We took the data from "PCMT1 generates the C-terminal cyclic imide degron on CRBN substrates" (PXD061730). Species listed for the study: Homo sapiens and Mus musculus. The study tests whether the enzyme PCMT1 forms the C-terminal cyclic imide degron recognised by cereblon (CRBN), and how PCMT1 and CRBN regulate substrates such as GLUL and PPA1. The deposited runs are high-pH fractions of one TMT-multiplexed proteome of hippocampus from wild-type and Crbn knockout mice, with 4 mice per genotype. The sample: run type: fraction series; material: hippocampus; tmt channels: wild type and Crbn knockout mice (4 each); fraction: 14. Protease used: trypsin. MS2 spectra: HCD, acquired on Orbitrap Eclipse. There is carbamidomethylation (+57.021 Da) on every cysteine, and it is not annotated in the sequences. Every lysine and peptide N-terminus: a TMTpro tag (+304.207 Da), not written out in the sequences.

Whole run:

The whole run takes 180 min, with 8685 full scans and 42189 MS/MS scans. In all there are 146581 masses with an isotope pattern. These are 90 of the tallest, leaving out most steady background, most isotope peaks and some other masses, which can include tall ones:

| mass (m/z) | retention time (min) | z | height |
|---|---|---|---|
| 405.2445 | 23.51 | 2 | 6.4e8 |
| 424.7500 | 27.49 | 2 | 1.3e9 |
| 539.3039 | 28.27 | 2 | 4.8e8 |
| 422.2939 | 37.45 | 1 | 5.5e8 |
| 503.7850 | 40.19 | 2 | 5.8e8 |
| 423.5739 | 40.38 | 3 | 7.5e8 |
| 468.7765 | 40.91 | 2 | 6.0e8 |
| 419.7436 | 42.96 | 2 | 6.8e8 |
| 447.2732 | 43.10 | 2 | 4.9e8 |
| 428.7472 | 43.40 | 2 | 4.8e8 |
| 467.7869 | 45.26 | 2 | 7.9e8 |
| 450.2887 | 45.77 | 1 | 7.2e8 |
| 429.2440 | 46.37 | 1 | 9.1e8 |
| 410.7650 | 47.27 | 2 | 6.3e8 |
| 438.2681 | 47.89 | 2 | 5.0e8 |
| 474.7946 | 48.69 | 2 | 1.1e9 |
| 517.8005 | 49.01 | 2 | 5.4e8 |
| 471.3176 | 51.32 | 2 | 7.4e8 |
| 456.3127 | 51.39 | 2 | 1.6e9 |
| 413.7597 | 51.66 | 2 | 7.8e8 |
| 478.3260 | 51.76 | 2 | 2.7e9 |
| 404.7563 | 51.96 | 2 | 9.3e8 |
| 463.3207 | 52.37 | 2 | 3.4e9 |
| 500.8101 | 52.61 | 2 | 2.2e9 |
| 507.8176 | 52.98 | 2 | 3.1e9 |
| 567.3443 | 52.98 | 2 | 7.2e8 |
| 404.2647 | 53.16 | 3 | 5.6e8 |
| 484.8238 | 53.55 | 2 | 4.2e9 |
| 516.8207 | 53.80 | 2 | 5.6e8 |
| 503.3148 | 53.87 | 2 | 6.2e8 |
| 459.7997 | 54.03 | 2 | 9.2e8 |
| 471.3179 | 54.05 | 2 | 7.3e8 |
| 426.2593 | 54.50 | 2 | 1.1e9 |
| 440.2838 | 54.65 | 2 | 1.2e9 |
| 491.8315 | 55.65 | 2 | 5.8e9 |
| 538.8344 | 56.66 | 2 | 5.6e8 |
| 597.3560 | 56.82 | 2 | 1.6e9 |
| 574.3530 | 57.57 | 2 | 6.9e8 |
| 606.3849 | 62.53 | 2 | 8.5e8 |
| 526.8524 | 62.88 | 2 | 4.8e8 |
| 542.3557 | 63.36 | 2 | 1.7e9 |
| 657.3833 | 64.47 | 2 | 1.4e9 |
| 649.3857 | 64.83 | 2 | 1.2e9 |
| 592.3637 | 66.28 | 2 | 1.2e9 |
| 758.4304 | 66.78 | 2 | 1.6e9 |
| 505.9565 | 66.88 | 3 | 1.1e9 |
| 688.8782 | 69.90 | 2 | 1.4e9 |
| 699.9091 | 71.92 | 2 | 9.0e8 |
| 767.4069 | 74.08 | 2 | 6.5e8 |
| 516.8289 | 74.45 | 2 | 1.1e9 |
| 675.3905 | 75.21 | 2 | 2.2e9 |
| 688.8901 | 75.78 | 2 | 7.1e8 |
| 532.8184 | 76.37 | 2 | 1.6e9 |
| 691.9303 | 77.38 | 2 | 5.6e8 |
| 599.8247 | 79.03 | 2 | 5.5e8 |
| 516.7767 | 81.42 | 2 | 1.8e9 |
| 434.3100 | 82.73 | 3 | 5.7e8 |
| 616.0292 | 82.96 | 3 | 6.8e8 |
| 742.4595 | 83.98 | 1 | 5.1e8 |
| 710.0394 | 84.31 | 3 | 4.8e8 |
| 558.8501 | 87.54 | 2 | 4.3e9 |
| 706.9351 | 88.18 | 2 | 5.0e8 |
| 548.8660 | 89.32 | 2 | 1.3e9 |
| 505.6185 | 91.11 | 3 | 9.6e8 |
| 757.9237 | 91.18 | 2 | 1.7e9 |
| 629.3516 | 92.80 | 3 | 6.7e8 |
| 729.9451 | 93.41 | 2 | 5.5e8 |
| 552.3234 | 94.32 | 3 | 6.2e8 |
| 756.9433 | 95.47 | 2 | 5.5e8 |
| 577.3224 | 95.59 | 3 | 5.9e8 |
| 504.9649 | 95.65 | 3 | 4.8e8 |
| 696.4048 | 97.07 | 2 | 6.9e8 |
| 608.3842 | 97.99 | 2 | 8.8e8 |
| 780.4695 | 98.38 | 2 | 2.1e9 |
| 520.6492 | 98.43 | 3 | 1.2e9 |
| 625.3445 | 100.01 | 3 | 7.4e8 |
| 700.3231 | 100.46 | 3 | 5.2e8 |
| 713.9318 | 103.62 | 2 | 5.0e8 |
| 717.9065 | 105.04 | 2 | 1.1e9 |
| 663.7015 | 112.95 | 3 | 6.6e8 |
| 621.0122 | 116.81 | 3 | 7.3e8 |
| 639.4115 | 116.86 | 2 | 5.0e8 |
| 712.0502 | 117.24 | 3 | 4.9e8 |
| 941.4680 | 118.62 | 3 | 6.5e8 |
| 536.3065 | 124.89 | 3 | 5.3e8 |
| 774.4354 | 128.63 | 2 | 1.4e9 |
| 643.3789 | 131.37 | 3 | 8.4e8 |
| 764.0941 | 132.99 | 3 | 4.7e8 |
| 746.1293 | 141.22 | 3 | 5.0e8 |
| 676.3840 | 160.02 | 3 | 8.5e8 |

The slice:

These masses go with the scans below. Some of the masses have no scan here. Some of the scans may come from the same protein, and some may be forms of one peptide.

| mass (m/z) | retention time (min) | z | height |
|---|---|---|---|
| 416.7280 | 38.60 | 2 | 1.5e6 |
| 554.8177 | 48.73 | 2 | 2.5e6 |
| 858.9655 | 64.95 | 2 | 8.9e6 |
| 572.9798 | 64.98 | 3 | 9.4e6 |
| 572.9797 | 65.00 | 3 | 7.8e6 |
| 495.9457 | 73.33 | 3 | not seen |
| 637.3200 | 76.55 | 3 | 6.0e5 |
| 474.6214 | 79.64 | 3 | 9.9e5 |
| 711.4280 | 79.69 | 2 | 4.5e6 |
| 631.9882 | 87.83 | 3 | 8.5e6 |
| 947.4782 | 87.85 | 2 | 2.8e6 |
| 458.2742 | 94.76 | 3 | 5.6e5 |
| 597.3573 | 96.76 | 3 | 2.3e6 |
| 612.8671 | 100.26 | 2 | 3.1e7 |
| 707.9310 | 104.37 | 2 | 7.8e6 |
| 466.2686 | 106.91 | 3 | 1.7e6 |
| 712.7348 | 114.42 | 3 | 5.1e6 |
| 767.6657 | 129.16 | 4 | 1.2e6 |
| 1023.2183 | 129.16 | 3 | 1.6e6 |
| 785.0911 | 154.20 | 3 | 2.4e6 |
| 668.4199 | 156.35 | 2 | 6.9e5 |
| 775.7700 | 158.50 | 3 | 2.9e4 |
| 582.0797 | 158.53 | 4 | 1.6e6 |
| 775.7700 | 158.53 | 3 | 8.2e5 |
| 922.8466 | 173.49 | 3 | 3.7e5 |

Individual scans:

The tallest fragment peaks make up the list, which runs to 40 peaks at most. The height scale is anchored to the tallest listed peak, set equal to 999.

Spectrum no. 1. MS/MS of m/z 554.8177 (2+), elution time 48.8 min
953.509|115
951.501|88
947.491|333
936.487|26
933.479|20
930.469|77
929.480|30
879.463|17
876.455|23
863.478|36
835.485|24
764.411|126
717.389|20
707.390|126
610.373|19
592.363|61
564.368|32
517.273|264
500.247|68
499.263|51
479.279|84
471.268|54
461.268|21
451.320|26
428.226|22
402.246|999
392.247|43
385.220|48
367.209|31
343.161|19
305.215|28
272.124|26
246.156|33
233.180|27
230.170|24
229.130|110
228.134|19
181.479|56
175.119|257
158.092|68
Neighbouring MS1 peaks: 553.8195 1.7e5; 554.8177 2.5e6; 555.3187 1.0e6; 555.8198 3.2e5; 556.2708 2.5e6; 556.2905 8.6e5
Fragment annotation:
m/z 175.119: y1 +R
m/z 246.156: y2 +A
m/z 402.246: y4 +GV
m/z 517.273: y5 +N[Deamidated]
m/z 717.389: y7 +SI
m/z 392.247: b1 +S
m/z 479.279: b2 +S
m/z 592.363: b3 +I
m/z 707.390: b4 +N[Deamidated]
m/z 764.411: b5 +G
m/z 863.478: b6 +V
m/z 158.092: y1-NH3
m/z 229.130: y2-NH3
m/z 385.220: y4-NH3
m/z 500.247: y5-NH3
m/z 461.268: b2-H2O
m/z 564.368: a3
m/z 835.485: a6
m/z 228.134: int GVA
m/z 272.124: int N[Deamidated]GV
m/z 343.161: int N[Deamidated]GVA
m/z 305.215: tag ion
Proposed sequence: SSIN[Deamidated]GVAR, probability 0.99
Protein: Methylcrotonoyl-CoA carboxylase subunit alpha, mitochondrial (Mccc1, Q99MR8)

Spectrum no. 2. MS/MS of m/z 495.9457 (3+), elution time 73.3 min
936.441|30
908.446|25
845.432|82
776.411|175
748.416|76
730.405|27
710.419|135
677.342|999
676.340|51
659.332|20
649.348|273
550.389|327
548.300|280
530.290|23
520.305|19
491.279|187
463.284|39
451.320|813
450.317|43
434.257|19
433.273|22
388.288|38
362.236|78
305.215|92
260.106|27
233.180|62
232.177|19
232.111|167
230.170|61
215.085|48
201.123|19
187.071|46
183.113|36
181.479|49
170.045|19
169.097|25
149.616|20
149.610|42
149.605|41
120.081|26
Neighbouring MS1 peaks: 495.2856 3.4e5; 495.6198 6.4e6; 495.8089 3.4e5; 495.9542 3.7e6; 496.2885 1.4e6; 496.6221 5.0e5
Fragment annotation:
m/z 451.320: y1 +K
m/z 550.389: y2 +V
m/z 710.419: y3 +C
m/z 362.236: b1 +G
m/z 491.279: b2 +E
m/z 548.300: b3 +G
m/z 677.342: b4 +E
m/z 776.411: b5 +V
m/z 936.441: b6 +C
m/z 530.290: b3-H2O
m/z 659.332: b4-H2O
m/z 463.284: a2
m/z 520.305: a3
m/z 649.348: a4
m/z 748.416: a5
m/z 908.446: a6
m/z 187.071: int EG
m/z 232.111: int VC-CO
m/z 260.106: int VC
m/z 305.215: tag ion
Proposed sequence: GEGEVCVK, probability 0.99
Protein: Long-chain-fatty-acid--CoA ligase 1 (Acsl1, P41216)

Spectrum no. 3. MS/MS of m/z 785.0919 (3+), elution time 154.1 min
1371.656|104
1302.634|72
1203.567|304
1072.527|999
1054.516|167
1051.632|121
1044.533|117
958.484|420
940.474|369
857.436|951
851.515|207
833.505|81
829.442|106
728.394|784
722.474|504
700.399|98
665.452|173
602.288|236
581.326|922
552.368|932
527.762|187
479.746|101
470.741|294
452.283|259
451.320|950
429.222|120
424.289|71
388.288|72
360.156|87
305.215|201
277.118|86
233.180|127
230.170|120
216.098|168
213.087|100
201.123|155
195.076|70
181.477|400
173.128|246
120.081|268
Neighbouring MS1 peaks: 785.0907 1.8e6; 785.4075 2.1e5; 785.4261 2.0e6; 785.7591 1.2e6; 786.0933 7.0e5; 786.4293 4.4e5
Fragment annotation:
m/z 451.320: y1 +K
m/z 552.368: y2 +T
m/z 665.452: y3 +L
m/z 722.474: y4 +G
m/z 851.515: y5 +E
m/z 1051.632: y7 +SL
m/z 452.283: b1 +F
m/z 581.326: b2 +E
m/z 728.394: b3 +F
m/z 857.436: b4 +E
m/z 958.484: b5 +T
m/z 1072.527: b6 +N
m/z 1203.567: b7 +M
m/z 1302.634: b8 +V
m/z 833.505: y5-H2O
m/z 940.474: b5-H2O
m/z 1054.516: b6-H2O
m/z 1371.656: b9-H2O
m/z 424.289: a1
m/z 700.399: a3
m/z 829.442: a4
m/z 1044.533: a6
m/z 173.128: int SL-CO
m/z 201.123: int SL
m/z 216.098: int TN
m/z 277.118: int EF
m/z 120.081: imm. F
m/z 305.215: tag ion
Proposed sequence: FEFETNMVSLEGLTK, probability 0.99
Protein: Triple functional domain protein (Trio, Q0KL02)

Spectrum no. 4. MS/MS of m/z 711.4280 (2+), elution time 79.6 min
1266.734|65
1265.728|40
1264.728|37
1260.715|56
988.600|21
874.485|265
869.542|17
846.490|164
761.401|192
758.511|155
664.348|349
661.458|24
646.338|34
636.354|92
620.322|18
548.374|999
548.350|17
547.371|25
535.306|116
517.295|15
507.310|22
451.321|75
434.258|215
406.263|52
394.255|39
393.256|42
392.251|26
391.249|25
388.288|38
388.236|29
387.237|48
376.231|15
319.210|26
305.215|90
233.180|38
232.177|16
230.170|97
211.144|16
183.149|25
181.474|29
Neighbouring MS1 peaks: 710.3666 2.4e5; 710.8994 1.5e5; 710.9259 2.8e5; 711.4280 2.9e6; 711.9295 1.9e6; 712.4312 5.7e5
Fragment annotation:
m/z 451.321: y1 +K
m/z 548.374: y2 +P
m/z 661.458: y3 +I
m/z 758.511: y4 +P
m/z 988.600: y6 +TE
m/z 434.258: b1 +E
m/z 535.306: b2 +T
m/z 664.348: b3 +E
m/z 761.401: b4 +P
m/z 874.485: b5 +I
m/z 869.542: y5-H2O
m/z 517.295: b2-H2O
m/z 646.338: b3-H2O
m/z 406.263: a1
m/z 507.310: a2
m/z 636.354: a3
m/z 846.490: a5
m/z 183.149: int PI-CO
m/z 211.144: int PI
m/z 305.215: tag ion
Proposed sequence: ETEPIPK, probability 0.99
Protein: Triple functional domain protein (Trio, Q0KL02)

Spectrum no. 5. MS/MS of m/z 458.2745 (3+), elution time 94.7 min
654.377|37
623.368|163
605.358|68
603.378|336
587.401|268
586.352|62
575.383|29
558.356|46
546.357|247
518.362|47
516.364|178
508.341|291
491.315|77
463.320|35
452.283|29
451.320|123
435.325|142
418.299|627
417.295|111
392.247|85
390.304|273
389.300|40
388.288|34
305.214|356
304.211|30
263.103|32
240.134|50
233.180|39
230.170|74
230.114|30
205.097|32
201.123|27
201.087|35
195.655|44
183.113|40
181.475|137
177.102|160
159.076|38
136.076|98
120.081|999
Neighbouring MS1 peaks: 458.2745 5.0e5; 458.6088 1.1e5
Fragment annotation:
m/z 451.320: y1 +K
m/z 508.341: y2 +G
m/z 623.368: y3 +D
m/z 418.299: b1 +L
m/z 546.357: b2 +Q
m/z 603.378: b3 +G
m/z 491.315: y2-NH3
m/z 605.358: y3-H2O
m/z 586.352: b3-NH3
m/z 390.304: a1
m/z 518.362: a2
m/z 575.383: a3
m/z 177.102: int GF-CO
m/z 205.097: int GF
m/z 263.103: int FD
m/z 120.081: imm. F
m/z 305.214: tag ion
Proposed sequence: LQGFDGK, probability 0.98
Protein: Triple functional domain protein (Trio, Q0KL02)

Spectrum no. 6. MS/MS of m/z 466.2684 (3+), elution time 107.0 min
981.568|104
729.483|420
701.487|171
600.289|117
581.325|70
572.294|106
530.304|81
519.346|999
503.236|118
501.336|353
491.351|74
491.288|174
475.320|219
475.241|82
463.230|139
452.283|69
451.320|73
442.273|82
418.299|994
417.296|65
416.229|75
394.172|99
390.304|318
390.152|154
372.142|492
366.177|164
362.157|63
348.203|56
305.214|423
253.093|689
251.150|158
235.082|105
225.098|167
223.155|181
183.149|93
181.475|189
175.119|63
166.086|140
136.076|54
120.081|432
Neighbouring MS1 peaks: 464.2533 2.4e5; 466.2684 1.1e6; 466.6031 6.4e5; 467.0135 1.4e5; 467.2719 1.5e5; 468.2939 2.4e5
Fragment annotation:
m/z 166.086: y1 +F
m/z 416.229: y3 +HI
m/z 418.299: b1 +L
m/z 519.346: b2 +T
m/z 729.483: b4 +PI
m/z 981.568: b6 +HD
m/z 491.288: b6(2+)
m/z 501.336: b2-H2O
m/z 390.304: a1
m/z 491.351: a2
m/z 701.487: a4
m/z 223.155: int IH-CO
m/z 225.098: int HD-CO
m/z 251.150: int IH
m/z 253.093: int HD
m/z 348.203: int PIH
m/z 366.177: int IHD
m/z 390.152: int HDH
m/z 463.230: int PIHD
m/z 503.236: int IHDH
m/z 600.289: int PIHDH
m/z 120.081: imm. F
m/z 305.214: tag ion
Proposed sequence: LTPIHDHIF, probability 0.98
Protein: Proteasome subunit beta type-6 (Psmb6, Q60692)

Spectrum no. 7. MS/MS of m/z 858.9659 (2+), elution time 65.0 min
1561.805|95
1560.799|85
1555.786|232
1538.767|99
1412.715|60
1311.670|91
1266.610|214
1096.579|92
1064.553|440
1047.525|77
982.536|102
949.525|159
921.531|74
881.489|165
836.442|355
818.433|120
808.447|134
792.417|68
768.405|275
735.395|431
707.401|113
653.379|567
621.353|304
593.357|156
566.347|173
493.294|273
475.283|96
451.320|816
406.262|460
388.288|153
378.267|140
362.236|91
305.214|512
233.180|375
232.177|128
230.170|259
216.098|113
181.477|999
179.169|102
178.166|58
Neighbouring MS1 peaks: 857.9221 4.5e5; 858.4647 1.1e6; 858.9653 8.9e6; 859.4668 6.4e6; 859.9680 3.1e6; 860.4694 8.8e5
Fragment annotation:
m/z 451.320: y1 +K
m/z 566.347: y2 +D
m/z 653.379: y3 +S
m/z 768.405: y4 +D
m/z 881.489: y5 +L
m/z 982.536: y6 +T
m/z 1096.579: y7 +N
m/z 1311.670: y9 +SQ
m/z 406.262: b1 +T
m/z 493.294: b2 +S
m/z 621.353: b3 +Q
m/z 735.395: b4 +N
m/z 836.442: b5 +T
m/z 949.525: b6 +L
m/z 1064.553: b7 +D
m/z 1266.610: b9 +SD
m/z 475.283: b2-H2O
m/z 818.433: b5-H2O
m/z 1047.525: b7-NH3
m/z 378.267: a1
m/z 593.357: a3
m/z 707.401: a4
m/z 808.447: a5
m/z 921.531: a6
m/z 216.098: int SQ
m/z 305.214: tag ion
Proposed sequence: TSQNTLDSDK, probability 0.99
Protein: Triple functional domain protein (Trio, Q0KL02)

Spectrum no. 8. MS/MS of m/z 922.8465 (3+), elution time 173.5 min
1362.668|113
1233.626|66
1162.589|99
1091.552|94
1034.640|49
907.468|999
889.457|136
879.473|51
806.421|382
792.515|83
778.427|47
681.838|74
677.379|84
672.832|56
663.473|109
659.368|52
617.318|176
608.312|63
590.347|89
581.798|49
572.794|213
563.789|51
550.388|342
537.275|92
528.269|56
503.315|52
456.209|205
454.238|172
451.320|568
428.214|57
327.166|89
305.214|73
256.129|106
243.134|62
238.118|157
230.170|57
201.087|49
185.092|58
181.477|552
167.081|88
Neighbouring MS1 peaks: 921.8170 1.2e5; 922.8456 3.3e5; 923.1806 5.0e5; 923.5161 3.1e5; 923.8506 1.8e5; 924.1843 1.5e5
Fragment annotation:
m/z 451.320: y1 +K
m/z 550.388: y2 +V
m/z 663.473: y3 +L
m/z 792.515: y4 +E
m/z 1034.640: y6 +IE
m/z 503.315: b2 +PT
m/z 590.347: b3 +S
m/z 677.379: b4 +S
m/z 806.421: b5 +E
m/z 907.468: b6 +T
m/z 1091.552: b8 +PS
m/z 1162.589: b9 +A
m/z 1233.626: b10 +A
m/z 1362.668: b11 +E
m/z 659.368: b4-H2O
m/z 889.457: b6-H2O
m/z 778.427: a5
m/z 879.473: a6
m/z 167.081: int PS-H2O
m/z 185.092: int PS
m/z 201.087: int AE
m/z 238.118: int PSA-H2O
m/z 243.134: int EL
m/z 256.129: int PSA
m/z 327.166: int PSAA
m/z 456.209: int PSAAE
m/z 305.214: tag ion
Proposed sequence: PTSSETPSAAELVSAIEELVK, probability 0.99
Protein: Triple functional domain protein (Trio, Q0KL02)

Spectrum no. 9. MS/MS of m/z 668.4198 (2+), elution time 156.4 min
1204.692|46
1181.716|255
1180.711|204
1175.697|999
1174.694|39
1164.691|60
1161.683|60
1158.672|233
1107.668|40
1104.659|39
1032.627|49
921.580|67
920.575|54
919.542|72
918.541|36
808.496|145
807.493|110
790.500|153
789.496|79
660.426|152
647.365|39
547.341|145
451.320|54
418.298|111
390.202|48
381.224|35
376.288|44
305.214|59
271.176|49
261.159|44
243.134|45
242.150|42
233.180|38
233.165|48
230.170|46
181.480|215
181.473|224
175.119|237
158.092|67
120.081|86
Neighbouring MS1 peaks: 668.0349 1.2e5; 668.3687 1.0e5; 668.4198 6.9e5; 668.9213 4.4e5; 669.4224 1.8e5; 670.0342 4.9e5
Fragment annotation:
m/z 175.119: y1 +R
m/z 789.496: y6
m/z 918.541: y7 +E
m/z 418.298: b1 +L
m/z 547.341: b2 +E
m/z 660.426: b3 +L
m/z 807.493: b4 +F
m/z 920.575: b5 +L
m/z 158.092: y1-NH3
m/z 271.176: y2-NH3
m/z 390.202: int ELF
m/z 120.081: imm. F
m/z 305.214: tag ion
Proposed sequence: LELFLQLR, probability 0.99
Protein: Triple functional domain protein (Trio, Q0KL02)

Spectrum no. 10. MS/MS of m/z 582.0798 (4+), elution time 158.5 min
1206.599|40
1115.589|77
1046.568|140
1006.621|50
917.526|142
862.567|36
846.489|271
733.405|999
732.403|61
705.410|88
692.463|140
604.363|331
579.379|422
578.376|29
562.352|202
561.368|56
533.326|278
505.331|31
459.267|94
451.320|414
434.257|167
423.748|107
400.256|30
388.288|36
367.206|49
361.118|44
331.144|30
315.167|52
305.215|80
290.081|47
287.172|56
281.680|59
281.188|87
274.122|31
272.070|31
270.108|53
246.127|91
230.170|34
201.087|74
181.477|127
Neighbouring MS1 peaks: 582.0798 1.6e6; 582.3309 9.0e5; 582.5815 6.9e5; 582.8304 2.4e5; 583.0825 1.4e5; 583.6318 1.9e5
Fragment annotation:
m/z 451.320: y1 +K
m/z 579.379: y2 +Q
m/z 692.463: y3 +I
m/z 862.567: y5 +GL
m/z 1006.621: y7 +GS
m/z 434.257: b1 +E
m/z 533.326: b2 +V
m/z 604.363: b3 +A
m/z 733.405: b4 +E
m/z 846.489: b5 +L
m/z 917.526: b6 +A
m/z 1046.568: b7 +E
m/z 1206.599: b8 +C
m/z 561.368: y2-H2O
m/z 562.352: y2-NH3
m/z 281.680: y2-NH3(2+)
m/z 505.331: a2
m/z 705.410: a4
m/z 201.087: int AE
m/z 246.127: int CI-CO
m/z 272.070: int EC-H2O
m/z 274.122: int CI
m/z 290.081: int EC
m/z 315.167: int IGSG
m/z 331.144: int CIG
m/z 361.118: int AEC
m/z 305.215: tag ion
Proposed sequence: EVAELAECIGSGLIQK, probability 0.99
Protein: Long-chain-fatty-acid--CoA ligase 1 (Acsl1, P41216)

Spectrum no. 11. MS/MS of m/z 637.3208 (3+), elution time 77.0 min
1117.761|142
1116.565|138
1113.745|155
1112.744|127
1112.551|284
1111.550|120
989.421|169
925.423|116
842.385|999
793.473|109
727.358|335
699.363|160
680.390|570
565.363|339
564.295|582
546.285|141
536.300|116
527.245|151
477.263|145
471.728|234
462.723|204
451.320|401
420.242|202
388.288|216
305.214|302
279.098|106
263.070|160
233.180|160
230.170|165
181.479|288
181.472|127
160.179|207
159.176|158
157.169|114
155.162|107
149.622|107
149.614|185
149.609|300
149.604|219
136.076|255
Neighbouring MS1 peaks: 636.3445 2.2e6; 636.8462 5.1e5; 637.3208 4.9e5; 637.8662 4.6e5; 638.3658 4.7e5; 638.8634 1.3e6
Fragment annotation:
m/z 451.320: y1 +K
m/z 565.363: y2 +N
m/z 680.390: y3 +D
m/z 793.473: y4 +I
m/z 420.242: b1 +D
m/z 477.263: b2 +G
m/z 564.295: b3 +S
m/z 727.358: b4 +Y
m/z 842.385: b5 +D
m/z 989.421: b6 +M[Oxidation]
m/z 546.285: b3-H2O
m/z 925.423: b6-CH4SO
m/z 536.300: a3
m/z 699.363: a4
m/z 263.070: int DM[Oxidation]
m/z 279.098: int YD
m/z 136.076: imm. Y
m/z 305.214: tag ion
Proposed sequence: DGSYDM[Oxidation]QIDNK, probability 0.99
Protein: Methylcrotonoyl-CoA carboxylase subunit alpha, mitochondrial (Mccc1, Q99MR8)

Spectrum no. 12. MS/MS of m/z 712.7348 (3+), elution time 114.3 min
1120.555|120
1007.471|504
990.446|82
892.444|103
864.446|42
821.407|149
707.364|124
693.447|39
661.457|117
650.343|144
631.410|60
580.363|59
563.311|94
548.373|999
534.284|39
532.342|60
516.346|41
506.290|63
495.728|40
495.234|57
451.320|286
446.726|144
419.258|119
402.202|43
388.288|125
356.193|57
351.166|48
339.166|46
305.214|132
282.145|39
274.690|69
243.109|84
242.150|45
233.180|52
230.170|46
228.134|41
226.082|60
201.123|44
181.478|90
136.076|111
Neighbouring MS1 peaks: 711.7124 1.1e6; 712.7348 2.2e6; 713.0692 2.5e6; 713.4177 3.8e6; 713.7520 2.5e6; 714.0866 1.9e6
Fragment annotation:
m/z 451.320: y1 +K
m/z 548.373: y2 +P
m/z 274.690: y2(2+)
m/z 661.457: y3 +L
m/z 419.258: b1 +N
m/z 506.290: b2 +S
m/z 563.311: b3 +G
m/z 650.343: b4 +S
m/z 707.364: b5 +G
m/z 821.407: b6 +N
m/z 892.444: b7 +A
m/z 1007.471: b8 +D
m/z 1120.555: b9 +L
m/z 990.446: b8-NH3
m/z 864.446: a7
m/z 228.134: int NL
m/z 242.150: int LQ
m/z 243.109: int QN
m/z 356.193: int LQN
m/z 305.214: tag ion
Proposed sequence: NSGSGNADLQNLLPK, probability 0.99
Protein: Triple functional domain protein (Trio, Q0KL02)

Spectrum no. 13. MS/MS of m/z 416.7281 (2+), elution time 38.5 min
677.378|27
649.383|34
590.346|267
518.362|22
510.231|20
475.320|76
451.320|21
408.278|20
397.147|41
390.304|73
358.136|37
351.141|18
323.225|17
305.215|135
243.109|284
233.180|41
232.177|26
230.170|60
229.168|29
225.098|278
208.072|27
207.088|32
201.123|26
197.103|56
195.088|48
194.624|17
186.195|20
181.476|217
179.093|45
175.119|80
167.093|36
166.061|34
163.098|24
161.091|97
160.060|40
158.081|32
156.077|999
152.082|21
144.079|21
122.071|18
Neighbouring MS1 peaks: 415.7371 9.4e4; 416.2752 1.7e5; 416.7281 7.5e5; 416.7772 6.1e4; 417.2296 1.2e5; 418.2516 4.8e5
Fragment annotation: no assignments
Proposed sequence: no confident match

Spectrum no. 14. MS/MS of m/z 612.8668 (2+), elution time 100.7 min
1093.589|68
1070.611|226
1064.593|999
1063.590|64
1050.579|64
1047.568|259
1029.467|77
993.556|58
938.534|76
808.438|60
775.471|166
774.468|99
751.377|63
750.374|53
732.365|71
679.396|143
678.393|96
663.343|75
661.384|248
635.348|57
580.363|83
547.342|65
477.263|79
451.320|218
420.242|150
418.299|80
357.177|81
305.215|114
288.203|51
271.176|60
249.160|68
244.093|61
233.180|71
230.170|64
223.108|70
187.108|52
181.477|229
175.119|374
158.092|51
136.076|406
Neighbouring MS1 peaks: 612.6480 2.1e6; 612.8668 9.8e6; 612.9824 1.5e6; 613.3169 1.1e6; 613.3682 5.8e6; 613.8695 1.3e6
Fragment annotation:
m/z 175.119: y1 +R
m/z 288.203: y2 +I
m/z 678.393: y5 +NIY
m/z 418.299: b1 +I
m/z 547.342: b2 +E
m/z 661.384: b3 +N
m/z 774.468: b4 +I
m/z 158.092: y1-NH3
m/z 271.176: y2-NH3
m/z 357.177: int ENI
m/z 136.076: imm. Y
m/z 305.215: tag ion
Proposed sequence: IENIYIR, probability 0.50 / IENIYLR, probability 0.50
Mass alone cannot separate the I and L versions.
Protein: Long-chain-fatty-acid--CoA ligase 1 (Acsl1, P41216) (or a close relative)

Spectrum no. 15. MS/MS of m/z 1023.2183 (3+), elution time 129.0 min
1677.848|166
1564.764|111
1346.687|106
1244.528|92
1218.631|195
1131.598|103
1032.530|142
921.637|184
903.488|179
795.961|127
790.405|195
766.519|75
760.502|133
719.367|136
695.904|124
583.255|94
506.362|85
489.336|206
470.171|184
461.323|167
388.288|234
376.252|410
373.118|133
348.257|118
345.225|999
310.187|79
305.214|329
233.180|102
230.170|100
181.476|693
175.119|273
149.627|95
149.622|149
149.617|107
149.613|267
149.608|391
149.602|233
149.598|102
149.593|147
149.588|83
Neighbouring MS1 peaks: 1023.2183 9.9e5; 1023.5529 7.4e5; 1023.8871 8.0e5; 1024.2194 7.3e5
Fragment annotation:
m/z 175.119: y1 +R
m/z 345.225: y3 +GI
m/z 719.367: y7
m/z 790.405: y8 +A
m/z 903.488: y9 +I
m/z 1032.530: y10 +E
m/z 1131.598: y11 +V
m/z 1218.631: y12 +S
m/z 1346.687: y13 +Q
m/z 1564.764: y15 +SM
m/z 1677.848: y16 +L
m/z 376.252: b1 +A
m/z 489.336: b2 +L
m/z 921.637: b3 +K
m/z 461.323: b3(2+)
m/z 695.904: b7(2+)
m/z 795.961: b9(2+) +LS
m/z 348.257: a1
m/z 373.118: int PCD
m/z 470.171: int PPCD
m/z 583.255: int PPCDL
m/z 305.214: tag ion
Proposed sequence: ALKPPCDLSMQSVEIAGTTDGIR, probability 0.99
Protein: Long-chain-fatty-acid--CoA ligase 1 (Acsl1, P41216)

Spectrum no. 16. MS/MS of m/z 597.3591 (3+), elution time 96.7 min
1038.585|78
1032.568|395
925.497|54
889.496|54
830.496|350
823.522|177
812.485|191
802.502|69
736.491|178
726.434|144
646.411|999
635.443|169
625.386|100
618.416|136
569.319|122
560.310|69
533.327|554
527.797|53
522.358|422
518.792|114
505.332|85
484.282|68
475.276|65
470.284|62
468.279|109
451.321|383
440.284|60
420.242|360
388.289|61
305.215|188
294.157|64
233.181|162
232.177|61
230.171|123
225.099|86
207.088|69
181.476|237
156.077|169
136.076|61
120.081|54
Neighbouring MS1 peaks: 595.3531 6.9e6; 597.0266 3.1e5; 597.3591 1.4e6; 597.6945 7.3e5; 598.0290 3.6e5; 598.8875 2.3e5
Fragment annotation:
m/z 451.321: y1 +K
m/z 522.358: y2 +A
m/z 635.443: y3 +I
m/z 736.491: y4 +T
m/z 823.522: y5 +S
m/z 420.242: b1 +D
m/z 533.327: b2 +L
m/z 646.411: b3 +L
m/z 830.496: b5 +PS
m/z 484.282: b6(2+) +H
m/z 527.797: b7(2+) +S
m/z 812.485: b5-H2O
m/z 475.276: b6-H2O(2+)
m/z 518.792: b7-H2O(2+)
m/z 569.319: b8-H2O(2+)
m/z 505.332: a2
m/z 618.416: a3
m/z 802.502: a5
m/z 207.088: int SH-H2O
m/z 225.099: int SH
m/z 305.215: tag ion
Proposed sequence: DLLPSHSTIAK, probability 0.99
Protein: Methylcrotonoyl-CoA carboxylase subunit alpha, mitochondrial (Mccc1, Q99MR8)

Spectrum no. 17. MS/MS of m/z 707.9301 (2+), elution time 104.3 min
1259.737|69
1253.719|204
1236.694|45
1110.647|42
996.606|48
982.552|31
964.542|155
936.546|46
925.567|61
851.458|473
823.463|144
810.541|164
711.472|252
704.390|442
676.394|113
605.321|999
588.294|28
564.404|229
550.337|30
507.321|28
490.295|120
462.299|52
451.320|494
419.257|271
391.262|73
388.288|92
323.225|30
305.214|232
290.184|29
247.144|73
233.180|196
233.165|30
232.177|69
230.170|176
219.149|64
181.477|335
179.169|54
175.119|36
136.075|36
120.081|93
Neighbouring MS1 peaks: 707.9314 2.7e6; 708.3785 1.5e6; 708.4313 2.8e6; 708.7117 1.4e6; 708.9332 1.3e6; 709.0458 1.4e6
Fragment annotation:
m/z 451.320: y1 +K
m/z 564.404: y2 +L
m/z 711.472: y3 +F
m/z 810.541: y4 +V
m/z 925.567: y5 +D
m/z 996.606: y6 +A
m/z 419.257: b1 +N
m/z 490.295: b2 +A
m/z 605.321: b3 +D
m/z 704.390: b4 +V
m/z 851.458: b5 +F
m/z 964.542: b6 +L
m/z 588.294: b3-NH3
m/z 391.262: a1
m/z 462.299: a2
m/z 676.394: a4
m/z 823.463: a5
m/z 936.546: a6
m/z 219.149: int VF-CO
m/z 247.144: int VF
m/z 120.081: imm. F
m/z 305.214: tag ion
Proposed sequence: NADVFLK, probability 0.99
Protein: Triple functional domain protein (Trio, Q0KL02)

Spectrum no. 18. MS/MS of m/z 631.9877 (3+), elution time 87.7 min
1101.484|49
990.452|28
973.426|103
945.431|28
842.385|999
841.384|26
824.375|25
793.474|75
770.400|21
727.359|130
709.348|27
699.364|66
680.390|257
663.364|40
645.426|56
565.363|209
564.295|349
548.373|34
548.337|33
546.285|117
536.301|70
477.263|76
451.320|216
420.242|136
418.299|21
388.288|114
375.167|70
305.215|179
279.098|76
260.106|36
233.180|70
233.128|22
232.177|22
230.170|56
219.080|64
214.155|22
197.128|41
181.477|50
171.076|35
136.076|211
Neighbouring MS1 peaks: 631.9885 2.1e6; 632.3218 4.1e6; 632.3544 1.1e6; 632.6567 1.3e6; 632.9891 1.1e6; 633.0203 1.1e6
Against scan 11, the neutral mass is about 16.00 Da lighter. Shared peaks include that scan's b2, b3, b4, b5, y1, y2, y3 and y4. Moved by the same mass: that scan's b6 to 973.426.
Fragment annotation:
m/z 451.320: y1 +K
m/z 565.363: y2 +N
m/z 680.390: y3 +D
m/z 793.474: y4 +I
m/z 709.348: y9(2+)
m/z 420.242: b1 +D
m/z 477.263: b2 +G
m/z 564.295: b3 +S
m/z 727.359: b4 +Y
m/z 842.385: b5 +D
m/z 973.426: b6 +M
m/z 1101.484: b7 +Q
m/z 548.337: y2-NH3
m/z 663.364: y3-NH3
m/z 546.285: b3-H2O
m/z 824.375: b5-H2O
m/z 536.301: a3
m/z 699.364: a4
m/z 945.431: a6
m/z 260.106: int MQ
m/z 279.098: int YD
m/z 136.076: imm. Y
m/z 305.215: tag ion
Proposed sequence: DGSYDMQIDNK, probability 0.99
Protein: Methylcrotonoyl-CoA carboxylase subunit alpha, mitochondrial (Mccc1, Q99MR8)

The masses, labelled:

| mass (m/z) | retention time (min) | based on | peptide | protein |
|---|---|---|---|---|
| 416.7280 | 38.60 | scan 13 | unknown | - |
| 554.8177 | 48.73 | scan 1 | SSIN[Deamidated]GVAR | Mccc1 |
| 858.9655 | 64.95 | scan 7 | TSQNTLDSDK | Trio |
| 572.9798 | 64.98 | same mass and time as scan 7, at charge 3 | TSQNTLDSDK | Trio |
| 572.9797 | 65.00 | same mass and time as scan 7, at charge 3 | TSQNTLDSDK | Trio |
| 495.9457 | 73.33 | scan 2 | GEGEVCVK | Acsl1 |
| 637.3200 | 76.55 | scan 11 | DGSYDM[Oxidation]QIDNK | Mccc1 |
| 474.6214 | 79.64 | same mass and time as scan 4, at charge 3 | ETEPIPK | Trio |
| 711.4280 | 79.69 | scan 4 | ETEPIPK | Trio |
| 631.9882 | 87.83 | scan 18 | DGSYDMQIDNK | Mccc1 |
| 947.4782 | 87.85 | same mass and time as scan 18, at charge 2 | DGSYDMQIDNK | Mccc1 |
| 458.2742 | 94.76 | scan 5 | LQGFDGK | Trio |
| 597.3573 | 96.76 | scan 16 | DLLPSHSTIAK | Mccc1 |
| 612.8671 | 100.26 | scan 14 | IENIYIR (I or L uncertain) | Acsl1 (or a close relative) |
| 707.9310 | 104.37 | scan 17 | NADVFLK | Trio |
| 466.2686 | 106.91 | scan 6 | LTPIHDHIF | Psmb6 |
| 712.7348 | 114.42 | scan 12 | NSGSGNADLQNLLPK | Trio |
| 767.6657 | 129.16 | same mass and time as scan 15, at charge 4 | ALKPPCDLSMQSVEIAGTTDGIR | Acsl1 |
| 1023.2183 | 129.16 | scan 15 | ALKPPCDLSMQSVEIAGTTDGIR | Acsl1 |
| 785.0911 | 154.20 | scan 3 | FEFETNMVSLEGLTK | Trio |
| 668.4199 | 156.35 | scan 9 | LELFLQLR | Trio |
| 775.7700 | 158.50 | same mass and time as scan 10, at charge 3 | EVAELAECIGSGLIQK | Acsl1 |
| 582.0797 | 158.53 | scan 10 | EVAELAECIGSGLIQK | Acsl1 |
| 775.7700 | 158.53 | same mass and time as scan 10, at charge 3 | EVAELAECIGSGLIQK | Acsl1 |
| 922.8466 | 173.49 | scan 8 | PTSSETPSAAELVSAIEELVK | Trio |

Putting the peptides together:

- Scans 1, 11, 16 and 18: 3 peptides of Methylcrotonoyl-CoA carboxylase subunit alpha, mitochondrial (Mccc1, Q99MR8). These scans cover residues 491-501, 567-577 and 596-603 of its 717 residues.
- Scans 2, 10, 14 and 15: 4 peptides of Long-chain-fatty-acid--CoA ligase 1 (Acsl1, P41216). These scans cover residues 50-72, 126-141, 505-512 and 574-580 of its 699 residues. 1 of the peptides could also come from a close relative.
- Scans 3, 4, 5, 7, 8, 9, 12 and 17: 8 peptides of Triple functional domain protein (Trio, Q0KL02). These scans cover residues 177-191, 296-310, 782-789, 1080-1086, 1644-1653, 1898-1918, 2151-2157 and 2408-2414 of its 3102 residues.